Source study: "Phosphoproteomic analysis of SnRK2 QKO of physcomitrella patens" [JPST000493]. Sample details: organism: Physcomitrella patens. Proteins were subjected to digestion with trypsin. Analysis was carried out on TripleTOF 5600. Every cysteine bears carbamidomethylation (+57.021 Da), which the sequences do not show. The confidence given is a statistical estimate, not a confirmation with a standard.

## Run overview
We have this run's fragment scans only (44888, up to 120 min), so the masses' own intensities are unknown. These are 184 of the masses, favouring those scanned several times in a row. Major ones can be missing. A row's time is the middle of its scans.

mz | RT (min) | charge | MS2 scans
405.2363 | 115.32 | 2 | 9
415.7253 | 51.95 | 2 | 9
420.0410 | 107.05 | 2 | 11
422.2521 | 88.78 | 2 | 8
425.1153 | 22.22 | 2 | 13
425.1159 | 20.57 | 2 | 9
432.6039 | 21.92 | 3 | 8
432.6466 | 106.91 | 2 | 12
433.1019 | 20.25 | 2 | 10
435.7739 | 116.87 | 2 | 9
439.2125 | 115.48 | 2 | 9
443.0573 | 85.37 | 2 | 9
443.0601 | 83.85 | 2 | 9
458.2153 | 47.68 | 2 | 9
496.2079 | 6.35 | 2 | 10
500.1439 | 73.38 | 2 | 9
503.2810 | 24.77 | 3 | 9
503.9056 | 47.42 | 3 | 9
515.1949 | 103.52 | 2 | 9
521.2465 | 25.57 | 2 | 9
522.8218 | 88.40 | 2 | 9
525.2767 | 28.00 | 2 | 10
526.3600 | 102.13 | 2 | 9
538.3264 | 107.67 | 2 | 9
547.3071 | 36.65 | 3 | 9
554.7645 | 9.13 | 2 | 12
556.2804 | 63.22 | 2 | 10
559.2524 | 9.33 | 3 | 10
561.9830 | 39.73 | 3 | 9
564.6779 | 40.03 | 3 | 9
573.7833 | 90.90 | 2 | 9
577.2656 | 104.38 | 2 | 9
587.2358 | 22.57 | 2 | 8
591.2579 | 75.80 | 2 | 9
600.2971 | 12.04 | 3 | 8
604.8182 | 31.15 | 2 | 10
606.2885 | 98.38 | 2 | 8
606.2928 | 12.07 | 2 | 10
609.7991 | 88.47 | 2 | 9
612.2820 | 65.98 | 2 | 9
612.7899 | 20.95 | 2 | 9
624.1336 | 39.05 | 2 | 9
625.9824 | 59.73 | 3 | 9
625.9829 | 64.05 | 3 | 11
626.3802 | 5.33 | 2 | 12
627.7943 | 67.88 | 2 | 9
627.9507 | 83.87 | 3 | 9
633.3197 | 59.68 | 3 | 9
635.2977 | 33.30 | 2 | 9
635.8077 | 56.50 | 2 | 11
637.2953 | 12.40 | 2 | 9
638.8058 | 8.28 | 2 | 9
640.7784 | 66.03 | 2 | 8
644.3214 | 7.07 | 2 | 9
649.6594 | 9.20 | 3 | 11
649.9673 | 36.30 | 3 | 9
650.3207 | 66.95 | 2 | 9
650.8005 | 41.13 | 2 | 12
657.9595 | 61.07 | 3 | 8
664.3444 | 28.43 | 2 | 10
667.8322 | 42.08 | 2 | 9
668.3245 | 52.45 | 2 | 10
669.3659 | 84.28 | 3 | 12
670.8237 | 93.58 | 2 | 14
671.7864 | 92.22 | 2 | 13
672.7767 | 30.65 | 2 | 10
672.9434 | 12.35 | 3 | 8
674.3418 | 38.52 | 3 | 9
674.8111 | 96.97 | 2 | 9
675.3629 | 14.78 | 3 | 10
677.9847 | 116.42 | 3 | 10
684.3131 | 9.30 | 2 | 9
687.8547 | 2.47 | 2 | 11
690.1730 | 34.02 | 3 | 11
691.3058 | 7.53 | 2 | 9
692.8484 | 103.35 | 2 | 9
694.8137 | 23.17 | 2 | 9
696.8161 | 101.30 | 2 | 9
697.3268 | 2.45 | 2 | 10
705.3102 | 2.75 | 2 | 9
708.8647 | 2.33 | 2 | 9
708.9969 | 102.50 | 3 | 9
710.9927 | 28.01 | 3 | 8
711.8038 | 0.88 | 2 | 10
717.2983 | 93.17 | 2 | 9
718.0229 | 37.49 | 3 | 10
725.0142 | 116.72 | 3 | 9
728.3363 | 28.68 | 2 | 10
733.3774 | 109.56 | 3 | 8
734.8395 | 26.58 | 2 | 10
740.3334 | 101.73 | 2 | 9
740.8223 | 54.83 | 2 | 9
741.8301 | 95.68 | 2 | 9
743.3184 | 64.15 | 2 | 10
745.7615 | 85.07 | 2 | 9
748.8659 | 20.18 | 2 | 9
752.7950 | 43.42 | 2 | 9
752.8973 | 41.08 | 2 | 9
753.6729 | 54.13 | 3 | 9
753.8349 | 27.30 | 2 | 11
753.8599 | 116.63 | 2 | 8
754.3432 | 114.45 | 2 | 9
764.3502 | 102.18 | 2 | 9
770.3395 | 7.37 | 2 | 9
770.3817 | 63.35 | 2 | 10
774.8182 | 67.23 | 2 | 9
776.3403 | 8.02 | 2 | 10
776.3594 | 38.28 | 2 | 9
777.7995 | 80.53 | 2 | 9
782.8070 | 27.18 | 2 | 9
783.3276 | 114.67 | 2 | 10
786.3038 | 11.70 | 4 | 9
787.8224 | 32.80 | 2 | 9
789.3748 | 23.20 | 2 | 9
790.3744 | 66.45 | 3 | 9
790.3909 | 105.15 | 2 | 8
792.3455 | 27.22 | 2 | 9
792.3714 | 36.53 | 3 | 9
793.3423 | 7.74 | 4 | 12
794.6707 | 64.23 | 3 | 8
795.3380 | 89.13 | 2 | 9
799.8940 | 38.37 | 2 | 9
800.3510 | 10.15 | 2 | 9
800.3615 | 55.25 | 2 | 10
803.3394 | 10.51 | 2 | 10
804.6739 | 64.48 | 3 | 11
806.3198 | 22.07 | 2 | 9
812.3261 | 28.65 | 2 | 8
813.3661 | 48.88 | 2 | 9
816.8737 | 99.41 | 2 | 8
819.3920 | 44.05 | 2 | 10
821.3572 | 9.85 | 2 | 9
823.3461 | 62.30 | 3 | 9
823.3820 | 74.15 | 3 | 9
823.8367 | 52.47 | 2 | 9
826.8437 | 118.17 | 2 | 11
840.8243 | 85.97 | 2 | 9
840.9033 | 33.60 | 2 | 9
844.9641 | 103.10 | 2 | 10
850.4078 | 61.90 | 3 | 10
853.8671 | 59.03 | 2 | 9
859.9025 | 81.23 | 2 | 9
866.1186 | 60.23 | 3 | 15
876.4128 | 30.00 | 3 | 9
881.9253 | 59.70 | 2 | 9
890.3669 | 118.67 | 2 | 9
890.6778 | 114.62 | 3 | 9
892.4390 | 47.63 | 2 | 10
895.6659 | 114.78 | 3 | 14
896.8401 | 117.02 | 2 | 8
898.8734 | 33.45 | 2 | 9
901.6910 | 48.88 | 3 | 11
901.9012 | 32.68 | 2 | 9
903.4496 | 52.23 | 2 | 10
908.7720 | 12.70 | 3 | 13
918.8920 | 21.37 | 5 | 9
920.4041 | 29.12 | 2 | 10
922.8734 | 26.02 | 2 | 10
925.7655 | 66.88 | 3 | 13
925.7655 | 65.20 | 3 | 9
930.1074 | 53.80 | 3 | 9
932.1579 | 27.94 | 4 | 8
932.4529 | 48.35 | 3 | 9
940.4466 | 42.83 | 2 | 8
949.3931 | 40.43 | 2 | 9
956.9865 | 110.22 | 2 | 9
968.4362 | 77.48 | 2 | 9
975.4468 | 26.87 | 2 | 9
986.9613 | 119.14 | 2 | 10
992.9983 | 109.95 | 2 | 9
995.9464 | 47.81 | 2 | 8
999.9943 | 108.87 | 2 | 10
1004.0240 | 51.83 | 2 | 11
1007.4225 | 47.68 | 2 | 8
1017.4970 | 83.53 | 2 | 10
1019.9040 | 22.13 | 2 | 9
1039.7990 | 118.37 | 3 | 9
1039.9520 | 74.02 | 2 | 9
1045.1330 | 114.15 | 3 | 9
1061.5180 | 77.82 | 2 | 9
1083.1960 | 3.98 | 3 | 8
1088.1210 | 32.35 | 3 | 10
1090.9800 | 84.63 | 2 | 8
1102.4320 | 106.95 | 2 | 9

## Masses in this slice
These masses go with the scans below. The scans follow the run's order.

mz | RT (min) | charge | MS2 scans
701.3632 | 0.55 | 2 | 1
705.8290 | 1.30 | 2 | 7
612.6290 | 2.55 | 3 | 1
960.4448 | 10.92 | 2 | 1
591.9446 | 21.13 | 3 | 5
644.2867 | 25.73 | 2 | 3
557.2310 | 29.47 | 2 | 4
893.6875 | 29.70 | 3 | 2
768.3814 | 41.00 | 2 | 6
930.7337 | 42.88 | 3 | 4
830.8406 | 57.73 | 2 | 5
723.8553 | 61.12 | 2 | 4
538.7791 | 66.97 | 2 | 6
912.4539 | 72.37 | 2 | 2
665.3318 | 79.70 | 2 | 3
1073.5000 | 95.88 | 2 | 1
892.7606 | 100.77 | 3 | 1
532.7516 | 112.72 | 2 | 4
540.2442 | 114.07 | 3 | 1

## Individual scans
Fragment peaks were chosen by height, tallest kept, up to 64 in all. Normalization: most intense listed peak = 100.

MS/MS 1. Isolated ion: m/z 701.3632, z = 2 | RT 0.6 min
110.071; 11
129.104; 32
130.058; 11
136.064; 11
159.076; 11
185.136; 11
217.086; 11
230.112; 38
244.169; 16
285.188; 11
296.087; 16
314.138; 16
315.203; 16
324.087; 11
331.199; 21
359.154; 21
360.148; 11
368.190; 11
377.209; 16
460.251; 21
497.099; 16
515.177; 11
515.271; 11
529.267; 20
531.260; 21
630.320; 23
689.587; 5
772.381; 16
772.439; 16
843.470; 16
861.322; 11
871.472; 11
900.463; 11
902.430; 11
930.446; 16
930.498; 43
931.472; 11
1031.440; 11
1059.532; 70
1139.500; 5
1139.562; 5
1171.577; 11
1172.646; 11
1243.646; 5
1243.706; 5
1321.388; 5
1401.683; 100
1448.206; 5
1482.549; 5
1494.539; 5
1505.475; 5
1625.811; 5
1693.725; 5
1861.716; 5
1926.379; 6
Matches:
1. SAAIESAAAVAESPK: 99%
Peak identities:
ion	m/z
y1-H2O	129.104
b2	159.076
b3	230.112
y2	244.169
y3	331.199
internal ESAA	359.154
b7	630.320
b9	772.381
y9	843.470
y10	930.498
y11	1059.532
y13	1243.646

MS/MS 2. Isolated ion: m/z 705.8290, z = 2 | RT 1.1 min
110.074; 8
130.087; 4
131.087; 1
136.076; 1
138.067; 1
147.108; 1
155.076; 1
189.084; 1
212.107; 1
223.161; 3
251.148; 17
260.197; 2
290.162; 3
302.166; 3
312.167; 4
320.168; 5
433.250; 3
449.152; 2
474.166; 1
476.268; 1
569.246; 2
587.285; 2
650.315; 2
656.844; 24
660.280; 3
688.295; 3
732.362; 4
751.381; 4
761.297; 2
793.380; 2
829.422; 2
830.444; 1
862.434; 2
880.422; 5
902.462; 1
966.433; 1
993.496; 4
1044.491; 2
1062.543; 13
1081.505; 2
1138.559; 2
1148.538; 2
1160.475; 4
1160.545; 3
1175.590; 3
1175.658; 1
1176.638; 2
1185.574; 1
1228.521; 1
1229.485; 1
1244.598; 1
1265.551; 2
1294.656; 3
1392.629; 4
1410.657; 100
Matches:
1. HLS[+79.9663]LETSSESLK: 99%
Peak identities:
ion	m/z
imm H	110.074
y1-NH3	130.087
b2	251.148
y2	260.197
b3-H3PO4	320.168
b4-H3PO4	433.250
y4	476.268
parent-H3PO4(2+)	656.844
b5	660.280
y7	751.381
y8	880.422
y9	993.496
y10-H3PO4	1062.543

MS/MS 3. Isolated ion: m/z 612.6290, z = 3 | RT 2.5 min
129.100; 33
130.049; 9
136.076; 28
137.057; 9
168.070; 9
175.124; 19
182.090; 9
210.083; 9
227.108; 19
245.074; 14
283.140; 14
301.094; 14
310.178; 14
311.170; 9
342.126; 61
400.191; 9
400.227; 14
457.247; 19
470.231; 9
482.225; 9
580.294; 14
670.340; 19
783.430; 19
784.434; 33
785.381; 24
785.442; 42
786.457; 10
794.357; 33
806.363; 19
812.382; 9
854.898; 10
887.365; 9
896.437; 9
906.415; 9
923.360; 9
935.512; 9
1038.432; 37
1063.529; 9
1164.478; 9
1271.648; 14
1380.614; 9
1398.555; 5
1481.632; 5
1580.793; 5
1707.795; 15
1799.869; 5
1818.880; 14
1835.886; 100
Matches:
1. KPEDVTKDEYSSFYK: 99%
Peak identities:
ion	m/z
imm Y	136.076
y2	310.178
y3	457.247
b4	470.231
b6	670.340
y6	794.357
b8-NH3	896.437
y8	1038.432
y14	1707.795
parent	1835.886

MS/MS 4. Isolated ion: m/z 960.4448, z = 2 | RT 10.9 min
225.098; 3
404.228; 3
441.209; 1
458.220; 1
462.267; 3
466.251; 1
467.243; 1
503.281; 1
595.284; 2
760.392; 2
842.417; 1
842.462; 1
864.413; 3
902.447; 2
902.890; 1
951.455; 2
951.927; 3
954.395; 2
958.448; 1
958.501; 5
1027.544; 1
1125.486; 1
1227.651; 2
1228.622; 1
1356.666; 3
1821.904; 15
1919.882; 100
Matches:
1. HSLQESLS[+79.9663]PTQEVSAAR: 85%
2. anything else: 15%
Peak identities:
ion	m/z
b2	225.098
y4	404.228
b5	595.284
y7	760.392
b8-H3PO4	864.413
parent-H2O(2+)	951.455
parent-NH3(2+)	951.927
y9	958.501
y10	1125.486
y12-H3PO4	1227.651
y13-H3PO4	1356.666
parent	1919.882

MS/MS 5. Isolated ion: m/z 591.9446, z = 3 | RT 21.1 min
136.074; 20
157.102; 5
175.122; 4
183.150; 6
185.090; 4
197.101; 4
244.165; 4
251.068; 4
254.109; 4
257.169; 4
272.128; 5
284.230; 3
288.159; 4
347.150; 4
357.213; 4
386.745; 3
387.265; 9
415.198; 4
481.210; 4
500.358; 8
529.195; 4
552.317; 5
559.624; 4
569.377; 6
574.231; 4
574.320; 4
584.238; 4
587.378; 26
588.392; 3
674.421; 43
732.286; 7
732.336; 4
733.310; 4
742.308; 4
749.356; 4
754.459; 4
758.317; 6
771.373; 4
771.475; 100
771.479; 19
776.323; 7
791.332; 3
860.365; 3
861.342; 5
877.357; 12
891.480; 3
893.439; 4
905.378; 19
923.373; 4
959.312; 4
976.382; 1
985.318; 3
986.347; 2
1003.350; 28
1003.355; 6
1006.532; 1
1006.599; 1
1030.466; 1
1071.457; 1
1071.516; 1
Matches:
1. GGYGRDS[+79.9663]TEPSSLLVR: 45%
2. GGYGRDST[+79.9663]EPSSLLVR: 45%
Too few site-determining ions to place the modification firmly.
Peak identities (first sequence):
ion	m/z
imm Y	136.074
y1	175.122
y3	387.265
y4	500.358
y5-H2O	569.377
y5	587.378
y6	674.421
b14-NH3(2+)	742.308
y7-NH3	754.459
y7	771.475
b8-H3PO4	776.323
b9-H3PO4	905.378
b9	1003.350

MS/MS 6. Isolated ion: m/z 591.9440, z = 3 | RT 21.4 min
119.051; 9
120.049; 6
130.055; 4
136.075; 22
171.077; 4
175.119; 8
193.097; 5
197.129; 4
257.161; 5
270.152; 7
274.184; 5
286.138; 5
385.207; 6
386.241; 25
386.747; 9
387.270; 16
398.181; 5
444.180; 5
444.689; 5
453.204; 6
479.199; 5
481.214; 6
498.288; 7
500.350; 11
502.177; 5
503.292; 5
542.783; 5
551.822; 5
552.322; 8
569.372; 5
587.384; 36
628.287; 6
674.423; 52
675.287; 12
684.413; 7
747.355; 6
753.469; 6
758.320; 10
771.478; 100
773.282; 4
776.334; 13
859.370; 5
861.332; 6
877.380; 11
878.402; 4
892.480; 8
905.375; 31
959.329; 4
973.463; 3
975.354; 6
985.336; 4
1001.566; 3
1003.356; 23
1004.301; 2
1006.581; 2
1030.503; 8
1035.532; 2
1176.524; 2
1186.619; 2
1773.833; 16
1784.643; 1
Matches:
1. GGYGRDS[+79.9663]TEPSSLLVR: 95%
Peak identities:
ion	m/z
imm Y	136.075
y1	175.119
y2-NH3	257.161
y2	274.184
internal PSSL	385.207
y7(2+)	386.241
y3	387.270
internal PSSLL	498.288
y4	500.350
b9(2+)	502.177
y5-H2O	569.372
y5	587.384
y6	674.423
b7-H3PO4	675.287
y7-H2O	753.469
y7	771.478
b8-H3PO4	776.334
b9-H3PO4	905.375
a9	975.354
b9-H2O	985.336
y9	1001.566
b9	1003.356

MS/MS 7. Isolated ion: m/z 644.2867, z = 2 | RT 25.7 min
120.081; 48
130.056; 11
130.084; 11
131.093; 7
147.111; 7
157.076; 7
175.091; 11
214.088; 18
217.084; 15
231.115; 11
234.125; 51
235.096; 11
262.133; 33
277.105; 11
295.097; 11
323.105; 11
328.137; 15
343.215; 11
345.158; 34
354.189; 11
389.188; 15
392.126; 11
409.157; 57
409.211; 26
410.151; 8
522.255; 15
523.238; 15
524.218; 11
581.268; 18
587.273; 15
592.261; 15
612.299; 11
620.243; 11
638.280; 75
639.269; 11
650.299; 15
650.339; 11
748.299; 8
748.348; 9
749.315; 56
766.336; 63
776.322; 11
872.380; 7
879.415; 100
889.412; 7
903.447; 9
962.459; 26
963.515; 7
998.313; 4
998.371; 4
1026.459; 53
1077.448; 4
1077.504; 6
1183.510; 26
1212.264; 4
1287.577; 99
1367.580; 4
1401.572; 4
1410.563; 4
Matches:
1. NFM[+15.9949]IQGGDFDK: 99%
Peak identities:
ion	m/z
imm F	120.081
y1-NH3	130.084
y1	147.111
a2	234.125
b3-CH4SO	345.158
internal M[+15.9949]IQ	389.188
b3-NH3	392.126
b3	409.157
y3	409.211
y5	581.268
y10(2+)	587.273
y6	638.280
b5	650.299
y7-NH3	749.315
y7	766.336
y8	879.415
y9-CH4SO	962.459
y9	1026.459
parent	1287.577

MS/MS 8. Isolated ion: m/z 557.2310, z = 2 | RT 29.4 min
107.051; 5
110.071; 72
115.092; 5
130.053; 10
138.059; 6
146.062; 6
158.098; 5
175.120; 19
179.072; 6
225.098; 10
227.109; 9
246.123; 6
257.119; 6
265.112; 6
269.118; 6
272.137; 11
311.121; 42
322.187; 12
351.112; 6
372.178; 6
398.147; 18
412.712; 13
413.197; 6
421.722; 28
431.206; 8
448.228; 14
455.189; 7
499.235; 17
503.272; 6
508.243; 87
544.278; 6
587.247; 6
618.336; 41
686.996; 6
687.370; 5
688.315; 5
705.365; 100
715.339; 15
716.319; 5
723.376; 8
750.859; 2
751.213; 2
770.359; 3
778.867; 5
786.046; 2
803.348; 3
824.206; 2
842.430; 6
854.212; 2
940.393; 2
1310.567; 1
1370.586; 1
Matches:
1. [+42.0106]-MHSGLGS[+79.9663]FR: 99%
Peak identities:
ion	m/z
imm H	110.071
a1	146.062
y1	175.120
internal HS	225.098
b2	311.121
y2	322.187
b3	398.147
y8-H3PO4(2+)	421.722
y4-H3PO4	448.228
parent-H3PO4(2+)	508.243
y6-H3PO4	618.336
y7-H3PO4	705.365
y6	716.319
y7	803.348
y8-H3PO4	842.430
y8	940.393

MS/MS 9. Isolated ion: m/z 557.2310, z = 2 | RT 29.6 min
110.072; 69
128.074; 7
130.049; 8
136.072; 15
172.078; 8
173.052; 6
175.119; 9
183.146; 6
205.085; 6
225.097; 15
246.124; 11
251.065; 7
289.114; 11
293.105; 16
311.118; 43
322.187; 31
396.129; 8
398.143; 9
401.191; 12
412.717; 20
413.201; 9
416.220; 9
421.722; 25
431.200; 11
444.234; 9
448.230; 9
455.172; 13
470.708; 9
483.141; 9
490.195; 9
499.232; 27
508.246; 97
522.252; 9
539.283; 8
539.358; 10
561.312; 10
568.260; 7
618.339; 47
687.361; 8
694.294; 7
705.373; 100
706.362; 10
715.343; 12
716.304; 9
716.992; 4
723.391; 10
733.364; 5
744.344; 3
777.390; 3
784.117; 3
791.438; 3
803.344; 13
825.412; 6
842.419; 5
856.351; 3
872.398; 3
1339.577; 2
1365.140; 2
The same precursor as scan 8 and at about the same time. The peaks in common include that scan's b2, b3, y1, y2, y6 and y7.
Matches:
1. [+42.0106]-MHSGLGS[+79.9663]FR: 99%
Peak identities:
ion	m/z
imm H	110.072
y1	175.119
internal HS	225.097
b2-H2O	293.105
b2	311.118
y2	322.187
b3	398.143
y8-H3PO4(2+)	421.722
y4-H3PO4	448.230
b4	455.172
y8(2+)	470.708
parent-H3PO4(2+)	508.246
y5-H3PO4	561.312
b5	568.260
y6-H3PO4	618.339
b7-H3PO4	694.294
y7-H3PO4	705.373
y6	716.304
y7	803.344
y8-H3PO4	842.419

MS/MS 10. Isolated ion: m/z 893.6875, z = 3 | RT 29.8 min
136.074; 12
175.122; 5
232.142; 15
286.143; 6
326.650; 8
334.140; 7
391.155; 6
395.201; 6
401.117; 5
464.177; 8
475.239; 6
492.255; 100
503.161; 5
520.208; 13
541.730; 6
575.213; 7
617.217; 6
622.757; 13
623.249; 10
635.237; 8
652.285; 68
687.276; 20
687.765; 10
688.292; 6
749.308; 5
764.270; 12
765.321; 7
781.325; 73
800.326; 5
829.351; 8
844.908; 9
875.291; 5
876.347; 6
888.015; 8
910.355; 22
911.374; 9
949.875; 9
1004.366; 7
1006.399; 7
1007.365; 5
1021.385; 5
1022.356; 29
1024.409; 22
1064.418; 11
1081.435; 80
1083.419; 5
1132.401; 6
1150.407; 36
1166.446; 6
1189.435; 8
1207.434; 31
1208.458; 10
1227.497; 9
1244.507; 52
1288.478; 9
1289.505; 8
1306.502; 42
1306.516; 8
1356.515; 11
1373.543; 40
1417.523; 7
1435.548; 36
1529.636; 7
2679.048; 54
Matches:
1. ADFGEDEEEQGVEYGNEECPYGR: 99%
Peak identities:
ion	m/z
imm Y	136.074
y1	175.122
y2	232.142
y5(2+)	326.650
b3	334.140
b4	391.155
y3	395.201
internal EYGN	464.177
y4-NH3	475.239
y4	492.255
internal EDEE	503.161
b5	520.208
b6-H2O	617.217
y10(2+)	622.757
b6	635.237
y5	652.285
y11(2+)	687.276
b7	764.270
y13(2+)	765.321
y6	781.325
y14(2+)	829.351
b8-H2O	875.291
parent-NH3(3+)	888.015
y7	910.355
y16-NH3(2+)	949.875
b9-H2O	1004.366
y8-H2O	1006.399
b9	1022.356
y8	1024.409
y9-NH3	1064.418
y9	1081.435
b10-H2O	1132.401
b10	1150.407
b11-H2O	1189.435
b11	1207.434
y10-NH3	1227.497
y10	1244.507
b12-H2O	1288.478
b12-NH3	1289.505
b12	1306.502
y11-NH3	1356.515
y11	1373.543
b13-H2O	1417.523
b13	1435.548
y13	1529.636
parent	2679.048

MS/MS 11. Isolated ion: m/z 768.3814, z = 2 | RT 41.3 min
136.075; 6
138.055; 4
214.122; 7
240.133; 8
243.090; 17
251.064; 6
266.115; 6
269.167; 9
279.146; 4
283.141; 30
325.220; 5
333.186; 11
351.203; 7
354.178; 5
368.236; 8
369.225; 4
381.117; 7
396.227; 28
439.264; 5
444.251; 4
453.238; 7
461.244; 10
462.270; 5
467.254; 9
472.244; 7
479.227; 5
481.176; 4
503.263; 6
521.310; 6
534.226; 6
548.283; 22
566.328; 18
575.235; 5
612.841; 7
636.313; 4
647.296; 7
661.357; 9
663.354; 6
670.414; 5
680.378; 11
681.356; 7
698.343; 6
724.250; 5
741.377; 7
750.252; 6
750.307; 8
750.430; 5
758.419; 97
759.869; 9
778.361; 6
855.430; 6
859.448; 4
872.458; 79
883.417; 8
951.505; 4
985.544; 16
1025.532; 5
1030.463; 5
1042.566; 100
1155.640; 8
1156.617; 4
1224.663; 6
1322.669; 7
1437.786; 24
Matches:
1. VNS[+79.9663]IGINPLSQGTR: 99%
Peak identities:
ion	m/z
b2	214.122
b3-H3PO4	283.141
y3	333.186
b3	381.117
b4-H3PO4	396.227
b5-H3PO4	453.238
y4	461.244
y5	548.283
b6-H3PO4	566.328
y12-H3PO4(2+)	612.841
y6	661.357
b7-H3PO4	680.378
y7-NH3	741.377
y7	758.419
parent-NH3(2+)	759.869
b7	778.361
y8-NH3	855.430
y8	872.458
y9	985.544
y10-NH3	1025.532
y10	1042.566
y11	1155.640
y12-H3PO4	1224.663
y12	1322.669

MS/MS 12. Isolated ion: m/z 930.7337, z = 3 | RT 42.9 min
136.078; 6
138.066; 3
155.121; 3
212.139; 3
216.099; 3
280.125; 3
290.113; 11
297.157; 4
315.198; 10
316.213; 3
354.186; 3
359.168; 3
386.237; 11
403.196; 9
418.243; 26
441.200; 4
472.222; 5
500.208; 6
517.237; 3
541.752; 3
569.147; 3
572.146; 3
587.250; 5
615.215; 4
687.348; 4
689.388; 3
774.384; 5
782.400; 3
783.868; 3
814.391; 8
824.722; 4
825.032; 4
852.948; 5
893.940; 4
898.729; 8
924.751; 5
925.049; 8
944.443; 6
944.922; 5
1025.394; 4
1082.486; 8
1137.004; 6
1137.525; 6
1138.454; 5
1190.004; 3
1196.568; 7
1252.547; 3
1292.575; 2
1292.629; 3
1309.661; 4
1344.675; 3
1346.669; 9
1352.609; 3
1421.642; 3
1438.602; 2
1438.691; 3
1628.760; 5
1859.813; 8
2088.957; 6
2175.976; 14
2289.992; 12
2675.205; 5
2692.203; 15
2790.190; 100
Matches:
1. YGS[+79.9663]LNSSNTGYQELNGNHSWDAPAK: 98%
Peak identities:
ion	m/z
imm Y	136.078
b3-H3PO4	290.113
y3	315.198
y4	386.237
b4-H3PO4	403.196
b5-H3PO4	517.237
y10(2+)	541.752
b5	615.215
y6	687.348
y7	774.384
y14(2+)	783.868
parent-NH3(3+)	925.049
y17(2+)	944.443
y10	1082.486
y21-NH3(2+)	1137.004
y11	1196.568
y13-NH3	1421.642
y13	1438.691
y19	2088.957
y20	2175.976
y21	2289.992
parent	2790.190

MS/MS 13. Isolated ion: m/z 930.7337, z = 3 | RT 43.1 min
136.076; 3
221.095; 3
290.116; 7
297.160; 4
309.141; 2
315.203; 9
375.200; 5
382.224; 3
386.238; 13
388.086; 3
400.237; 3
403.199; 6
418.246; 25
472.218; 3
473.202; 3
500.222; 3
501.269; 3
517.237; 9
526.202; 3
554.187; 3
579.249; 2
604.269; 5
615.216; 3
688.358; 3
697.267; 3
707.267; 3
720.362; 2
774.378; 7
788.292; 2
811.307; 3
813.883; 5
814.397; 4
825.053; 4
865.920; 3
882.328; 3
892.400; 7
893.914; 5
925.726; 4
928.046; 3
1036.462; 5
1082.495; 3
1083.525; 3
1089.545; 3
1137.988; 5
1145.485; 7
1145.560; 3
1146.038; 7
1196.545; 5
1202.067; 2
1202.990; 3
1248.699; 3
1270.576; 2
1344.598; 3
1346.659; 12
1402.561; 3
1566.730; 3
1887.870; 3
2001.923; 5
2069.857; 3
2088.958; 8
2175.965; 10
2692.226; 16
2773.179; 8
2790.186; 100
Same precursor as scan 12 and at about the same time. The peaks in common include that scan's b5, y3, y4, y7, y10, y11, y19 and y20.
Matches:
1. YGS[+79.9663]LNSSNTGYQELNGNHSWDAPAK: 99%
Peak identities:
ion	m/z
imm Y	136.076
b2	221.095
b3-H3PO4	290.116
y3	315.203
y4	386.238
b3	388.086
b4-H3PO4	403.199
y5	501.269
b5-H3PO4	517.237
internal HSWD	526.202
b6-H3PO4	604.269
b5	615.216
y7	774.378
y16(2+)	893.914
y19-NH3(2+)	1036.462
y10	1082.495
b20(2+)	1145.485
y11	1196.545
y22(2+)	1202.067
b21(2+)	1202.990
y14	1566.730
y17	1887.870
y18	2001.923
y19	2088.958
y20	2175.965
parent	2790.186

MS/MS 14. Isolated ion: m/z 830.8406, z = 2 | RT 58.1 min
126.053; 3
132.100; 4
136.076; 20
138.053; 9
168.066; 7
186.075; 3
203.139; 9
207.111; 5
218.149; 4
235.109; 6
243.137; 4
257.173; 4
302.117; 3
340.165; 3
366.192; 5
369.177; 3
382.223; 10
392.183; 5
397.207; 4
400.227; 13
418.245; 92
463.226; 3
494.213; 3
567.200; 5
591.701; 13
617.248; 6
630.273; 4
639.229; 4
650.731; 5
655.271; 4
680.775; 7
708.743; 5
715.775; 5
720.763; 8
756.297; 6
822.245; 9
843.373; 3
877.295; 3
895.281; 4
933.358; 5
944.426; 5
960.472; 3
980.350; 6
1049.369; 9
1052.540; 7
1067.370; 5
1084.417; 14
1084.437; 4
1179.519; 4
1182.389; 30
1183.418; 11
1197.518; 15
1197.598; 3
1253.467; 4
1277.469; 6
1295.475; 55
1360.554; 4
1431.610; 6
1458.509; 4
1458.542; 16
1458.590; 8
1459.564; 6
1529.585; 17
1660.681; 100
Matches:
1. SDSAS[+79.9663]HETTADLYAL: 35%
2. SDSASHET[+79.9663]TADLYAL: 25%
3. S[+79.9663]DSASHETTADLYAL: 15%
4. SDS[+79.9663]ASHETTADLYAL: 15%
Too few site-determining ions to place the modification firmly.
Peak identities (first sequence):
ion	m/z
y1	132.100
imm Y	136.076
y2	203.139
internal DLY	392.183
b11(2+)	591.701
b12-H2O(2+)	639.229
b13-H3PO4(2+)	680.775
b13-H2O(2+)	720.763
b14-H2O(2+)	756.297
b8	895.281
b10-H2O	1049.369
b10	1067.370
b11-H3PO4	1084.417
b11	1182.389
b12-H3PO4	1197.518
b12-H2O	1277.469
b12	1295.475
b13-H3PO4	1360.554
b14-H3PO4	1431.610
b13	1458.542
y13	1458.590
b14	1529.585
parent	1660.681

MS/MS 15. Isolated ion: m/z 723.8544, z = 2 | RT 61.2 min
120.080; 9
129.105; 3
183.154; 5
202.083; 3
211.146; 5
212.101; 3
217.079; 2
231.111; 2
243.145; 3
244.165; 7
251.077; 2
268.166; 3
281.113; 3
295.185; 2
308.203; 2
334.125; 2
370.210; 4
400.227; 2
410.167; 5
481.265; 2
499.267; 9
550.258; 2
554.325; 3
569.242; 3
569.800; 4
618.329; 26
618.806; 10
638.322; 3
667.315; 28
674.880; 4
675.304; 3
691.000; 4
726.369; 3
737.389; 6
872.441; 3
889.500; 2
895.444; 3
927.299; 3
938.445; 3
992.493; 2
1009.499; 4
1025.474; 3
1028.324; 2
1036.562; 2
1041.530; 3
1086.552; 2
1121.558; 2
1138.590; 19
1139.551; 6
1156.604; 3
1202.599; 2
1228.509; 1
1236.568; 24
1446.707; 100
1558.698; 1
Matches:
1. LPPNSELVWS[+79.9663]PK: 99%
Peak identities:
ion	m/z
a2	183.154
b2	211.146
y2	244.165
b3	308.203
y4-H3PO4	499.267
y10-H3PO4(2+)	569.800
y11-H3PO4(2+)	618.329
b6	638.322
y11(2+)	667.315
parent-H3PO4(2+)	674.880
y7	938.445
y8	1025.474
b9	1036.562
y9-H3PO4	1041.530
y10-H3PO4	1138.590
b11-H3PO4	1202.599
y10	1236.568
parent	1446.707

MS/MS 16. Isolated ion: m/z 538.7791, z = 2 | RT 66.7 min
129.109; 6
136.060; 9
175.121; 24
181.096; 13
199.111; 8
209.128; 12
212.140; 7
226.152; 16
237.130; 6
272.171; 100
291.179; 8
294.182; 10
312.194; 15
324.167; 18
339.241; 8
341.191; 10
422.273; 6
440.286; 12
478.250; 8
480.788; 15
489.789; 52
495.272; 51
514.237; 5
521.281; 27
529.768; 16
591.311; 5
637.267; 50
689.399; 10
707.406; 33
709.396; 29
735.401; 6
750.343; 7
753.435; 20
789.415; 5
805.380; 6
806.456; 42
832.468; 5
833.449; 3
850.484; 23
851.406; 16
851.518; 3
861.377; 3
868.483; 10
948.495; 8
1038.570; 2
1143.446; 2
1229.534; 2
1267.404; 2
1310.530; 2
Matches:
1. KPTIPTS[+79.9663]PR: 99%
Peak identities:
ion	m/z
y1	175.121
b2-NH3	209.128
b2	226.152
y2	272.171
y3-H3PO4	341.191
b4-H2O	422.273
b4	440.286
parent-H3PO4(2+)	489.789
parent-H2O(2+)	529.768
y5	637.267
b7-H3PO4	707.406
y6	750.343
y7-H3PO4	753.435
b7	805.380
y8-H3PO4	850.484
y7	851.406

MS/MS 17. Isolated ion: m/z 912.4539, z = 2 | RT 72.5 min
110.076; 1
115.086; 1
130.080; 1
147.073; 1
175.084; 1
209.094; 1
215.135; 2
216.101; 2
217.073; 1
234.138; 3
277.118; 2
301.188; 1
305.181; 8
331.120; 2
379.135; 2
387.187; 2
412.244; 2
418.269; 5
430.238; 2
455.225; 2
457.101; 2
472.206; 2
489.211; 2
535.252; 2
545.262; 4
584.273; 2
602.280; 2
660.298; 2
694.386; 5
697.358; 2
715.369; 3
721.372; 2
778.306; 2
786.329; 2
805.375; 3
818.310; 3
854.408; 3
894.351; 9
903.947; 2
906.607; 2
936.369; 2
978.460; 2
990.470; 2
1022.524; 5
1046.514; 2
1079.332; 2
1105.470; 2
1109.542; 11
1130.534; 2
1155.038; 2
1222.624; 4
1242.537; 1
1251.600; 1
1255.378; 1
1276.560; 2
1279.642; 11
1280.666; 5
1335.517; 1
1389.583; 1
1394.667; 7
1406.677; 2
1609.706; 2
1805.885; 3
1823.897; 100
Matches:
1. ITSQDGLSDNVFEIASK: 99%
Peak identities:
ion	m/z
b2	215.135
y3	305.181
y4	418.269
b5	545.262
b6-H2O	584.273
b6	602.280
y6	694.386
b7-H2O	697.358
b7	715.369
y15(2+)	805.375
parent-NH3(2+)	903.947
y9	1022.524
y10	1109.542
b11	1130.534
y11	1222.624
y12	1279.642
y13	1394.667
parent	1823.897

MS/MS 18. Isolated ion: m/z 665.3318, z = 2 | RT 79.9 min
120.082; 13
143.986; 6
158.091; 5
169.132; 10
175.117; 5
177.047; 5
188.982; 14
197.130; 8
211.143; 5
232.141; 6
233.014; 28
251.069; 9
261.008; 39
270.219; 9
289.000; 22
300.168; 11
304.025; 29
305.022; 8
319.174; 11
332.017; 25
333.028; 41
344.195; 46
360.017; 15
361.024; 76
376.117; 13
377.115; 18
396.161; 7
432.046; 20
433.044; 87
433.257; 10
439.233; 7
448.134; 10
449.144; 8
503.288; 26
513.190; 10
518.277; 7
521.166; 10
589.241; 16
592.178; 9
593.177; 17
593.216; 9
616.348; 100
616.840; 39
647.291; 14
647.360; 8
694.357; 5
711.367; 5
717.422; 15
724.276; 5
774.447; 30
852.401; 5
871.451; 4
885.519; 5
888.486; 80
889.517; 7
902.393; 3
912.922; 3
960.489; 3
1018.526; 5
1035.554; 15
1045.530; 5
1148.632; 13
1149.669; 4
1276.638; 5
Matches:
1. T[+79.9663]LFNGTLALSGR: 99%
Peak identities:
ion	m/z
imm F	120.082
y1-NH3	158.091
y1	175.117
b2-H3PO4	197.130
y2	232.141
y3	319.174
b3-H3PO4	344.195
y5	503.288
y10(2+)	518.277
parent-H3PO4(2+)	616.348
y7	717.422
y8	774.447
y9-NH3	871.451
y9	888.486
y10-NH3	1018.526
y10	1035.554
y11	1148.632

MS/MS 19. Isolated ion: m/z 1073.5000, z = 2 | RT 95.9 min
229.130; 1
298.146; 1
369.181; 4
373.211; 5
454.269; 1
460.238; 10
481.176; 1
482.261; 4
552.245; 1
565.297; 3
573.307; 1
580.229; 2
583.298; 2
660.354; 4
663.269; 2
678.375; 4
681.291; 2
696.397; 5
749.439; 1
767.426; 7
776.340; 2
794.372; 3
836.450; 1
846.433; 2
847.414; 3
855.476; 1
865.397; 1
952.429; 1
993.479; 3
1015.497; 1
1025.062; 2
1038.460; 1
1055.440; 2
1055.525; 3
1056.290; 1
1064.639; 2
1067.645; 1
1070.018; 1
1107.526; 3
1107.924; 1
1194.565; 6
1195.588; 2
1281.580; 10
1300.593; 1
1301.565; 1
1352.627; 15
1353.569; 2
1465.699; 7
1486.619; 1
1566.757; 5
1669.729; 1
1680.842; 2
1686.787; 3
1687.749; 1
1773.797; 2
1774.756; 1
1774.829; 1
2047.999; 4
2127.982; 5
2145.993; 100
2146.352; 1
Matches:
1. VES[+79.9663]ALTLASSNFGESISPEK: 99%
Peak identities:
ion	m/z
b4-H3PO4	369.181
y3	373.211
y4	460.238
b5-H3PO4	482.261
a5	552.245
b5	580.229
b6-H3PO4	583.298
y6	660.354
b6-H2O	663.269
b6	681.291
b7-H3PO4	696.397
b8-H3PO4	767.426
b7	794.372
y8	846.433
b8	865.397
b9	952.429
y9	993.479
b11-H3PO4	1055.525
y10	1107.526
y11	1194.565
y12	1281.580
b12	1300.593
y13	1352.627
y14	1465.699
b14	1486.619
y15	1566.757
b16-NH3	1669.729
b16	1686.787
b17	1773.797
parent	2145.993

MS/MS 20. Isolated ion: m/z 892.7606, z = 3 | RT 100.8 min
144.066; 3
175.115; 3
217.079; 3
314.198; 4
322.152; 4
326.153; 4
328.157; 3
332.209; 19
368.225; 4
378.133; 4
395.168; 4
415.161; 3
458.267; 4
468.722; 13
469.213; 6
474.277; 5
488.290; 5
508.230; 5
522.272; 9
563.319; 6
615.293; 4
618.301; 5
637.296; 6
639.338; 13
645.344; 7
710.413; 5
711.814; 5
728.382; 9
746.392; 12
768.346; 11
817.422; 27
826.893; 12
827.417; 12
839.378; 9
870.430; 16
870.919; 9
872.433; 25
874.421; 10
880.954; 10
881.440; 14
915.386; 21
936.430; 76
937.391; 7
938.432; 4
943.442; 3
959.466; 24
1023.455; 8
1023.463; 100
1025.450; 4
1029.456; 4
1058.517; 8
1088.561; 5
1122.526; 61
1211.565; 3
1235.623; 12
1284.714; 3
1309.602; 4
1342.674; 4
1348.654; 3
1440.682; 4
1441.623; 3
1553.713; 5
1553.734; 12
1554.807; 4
Matches:
1. GQS[+79.9663]PPPVTAPGNGSLLVSPAMDLSM[+15.9949]R selected as M+1: 90%
2. GQSPPPVT[+79.9663]APGNGSLLVSPAMDLSM[+15.9949]R selected as M+1: 5%
Too few site-determining ions to place the modification firmly.
Peak identities (first sequence):
ion	m/z
y2	322.152
y8(2+)	468.722
y4	522.272
internal PPPVTA	563.319
y11(2+)	618.301
y5	637.296
b7-H3PO4	645.344
b8-H3PO4	746.392
y6	768.346
b9-H3PO4	817.422
y7	839.378
y17-NH3(2+)	872.433
y17(2+)	880.954
b9	915.386
y8	936.430
y9-CH4SO	959.466
y9	1023.463
y10	1122.526
y11	1235.623
y25(2+)	1309.602
b15-H3PO4	1342.674
b16	1553.734
b17-H3PO4	1554.807

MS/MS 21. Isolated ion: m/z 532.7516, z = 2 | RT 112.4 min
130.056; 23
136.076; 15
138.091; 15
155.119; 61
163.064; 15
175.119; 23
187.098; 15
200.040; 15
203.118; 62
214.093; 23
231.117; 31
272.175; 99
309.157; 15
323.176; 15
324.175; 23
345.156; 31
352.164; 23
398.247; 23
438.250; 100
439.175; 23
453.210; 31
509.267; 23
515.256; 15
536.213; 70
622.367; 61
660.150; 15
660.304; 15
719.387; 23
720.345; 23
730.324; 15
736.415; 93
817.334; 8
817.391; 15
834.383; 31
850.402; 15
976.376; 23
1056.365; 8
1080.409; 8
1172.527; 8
Matches:
1. VMNLAPS[+79.9663]PR: 99%
Peak identities:
ion	m/z
y1	175.119
a2	203.118
b2	231.117
y2	272.175
b3	345.156
y6-NH3(2+)	352.164
y4-H3PO4	438.250
y3	439.175
y4	536.213
y6-H3PO4	622.367
y6	720.345
y7-H3PO4	736.415
y7	834.383

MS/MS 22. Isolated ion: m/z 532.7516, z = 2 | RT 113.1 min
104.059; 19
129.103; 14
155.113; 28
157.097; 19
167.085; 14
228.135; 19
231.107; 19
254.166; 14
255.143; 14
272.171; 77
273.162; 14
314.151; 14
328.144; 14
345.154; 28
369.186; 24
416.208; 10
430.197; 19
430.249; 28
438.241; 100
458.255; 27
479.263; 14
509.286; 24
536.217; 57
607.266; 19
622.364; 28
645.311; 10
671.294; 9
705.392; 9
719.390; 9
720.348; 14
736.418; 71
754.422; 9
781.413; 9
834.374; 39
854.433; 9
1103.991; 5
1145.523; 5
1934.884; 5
Same precursor as scan 21. Shared peaks include that scan's b3, y2, y4, y6 and y7.
Matches:
1. VMNLAPS[+79.9663]PR: 99%
Peak identities:
ion	m/z
internal NL	228.135
y2-NH3	255.143
y2	272.171
b3	345.154
y4-H3PO4	438.241
y5-H3PO4	509.286
y4	536.217
y5	607.266
y6-H3PO4	622.364
y6	720.348
y7-H3PO4	736.418
y7	834.374

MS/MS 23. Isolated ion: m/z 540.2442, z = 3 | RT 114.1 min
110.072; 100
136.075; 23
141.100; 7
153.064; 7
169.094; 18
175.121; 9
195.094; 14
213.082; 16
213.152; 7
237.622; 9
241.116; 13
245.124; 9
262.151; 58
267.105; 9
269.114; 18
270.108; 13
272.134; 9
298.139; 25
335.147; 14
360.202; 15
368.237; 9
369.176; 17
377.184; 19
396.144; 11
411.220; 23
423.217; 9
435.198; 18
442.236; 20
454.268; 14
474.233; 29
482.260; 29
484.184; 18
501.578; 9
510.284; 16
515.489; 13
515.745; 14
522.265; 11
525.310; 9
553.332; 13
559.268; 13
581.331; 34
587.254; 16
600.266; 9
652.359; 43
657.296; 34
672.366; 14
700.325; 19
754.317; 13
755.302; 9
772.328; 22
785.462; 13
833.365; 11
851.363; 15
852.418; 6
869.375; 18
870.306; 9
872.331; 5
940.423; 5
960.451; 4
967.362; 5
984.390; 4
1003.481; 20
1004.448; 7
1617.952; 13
Matches:
1. APAELVAPDGGS[+79.9663]PDSR: 99%
Peak identities:
ion	m/z
a2	141.100
b2	169.094
y1	175.121
y4(2+)	237.622
y2-NH3	245.124
y2	262.151
internal PDG	270.108
y5-H3PO4(2+)	272.134
internal PAE	298.139
b4	369.176
y3	377.184
y9-H3PO4(2+)	435.198
a5	454.268
y4	474.233
b5	482.260
y9(2+)	484.184
b6	581.331
y6-H3PO4	600.266
b7	652.359
y7-H3PO4	657.296
y8-H3PO4	772.328
y9-H3PO4	869.375
y8	870.306
y10-H3PO4	940.423
y9	967.362

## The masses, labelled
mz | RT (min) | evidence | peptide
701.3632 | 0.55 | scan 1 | SAAIESAAAVAESPK
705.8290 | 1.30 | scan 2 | HLS[+79.9663]LETSSESLK
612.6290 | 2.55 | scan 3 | KPEDVTKDEYSSFYK
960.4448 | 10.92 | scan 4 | HSLQESLS[+79.9663]PTQEVSAAR
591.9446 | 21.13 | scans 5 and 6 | GGYGRDS[+79.9663]TEPSSLLVR
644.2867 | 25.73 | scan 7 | NFM[+15.9949]IQGGDFDK
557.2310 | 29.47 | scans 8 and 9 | [+42.0106]-MHSGLGS[+79.9663]FR
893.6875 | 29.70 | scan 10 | ADFGEDEEEQGVEYGNEECPYGR
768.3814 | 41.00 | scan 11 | VNS[+79.9663]IGINPLSQGTR
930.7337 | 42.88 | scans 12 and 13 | YGS[+79.9663]LNSSNTGYQELNGNHSWDAPAK
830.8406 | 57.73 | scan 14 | SDSAS[+79.9663]HETTADLYAL (site uncertain)
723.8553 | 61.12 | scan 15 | LPPNSELVWS[+79.9663]PK
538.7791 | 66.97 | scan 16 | KPTIPTS[+79.9663]PR
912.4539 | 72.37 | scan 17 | ITSQDGLSDNVFEIASK
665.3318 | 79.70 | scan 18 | T[+79.9663]LFNGTLALSGR
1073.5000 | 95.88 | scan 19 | VES[+79.9663]ALTLASSNFGESISPEK
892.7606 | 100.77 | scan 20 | GQS[+79.9663]PPPVTAPGNGSLLVSPAMDLSM[+15.9949]R selected as M+1 (site uncertain)
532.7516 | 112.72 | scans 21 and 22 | VMNLAPS[+79.9663]PR
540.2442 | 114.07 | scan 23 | APAELVAPDGGS[+79.9663]PDSR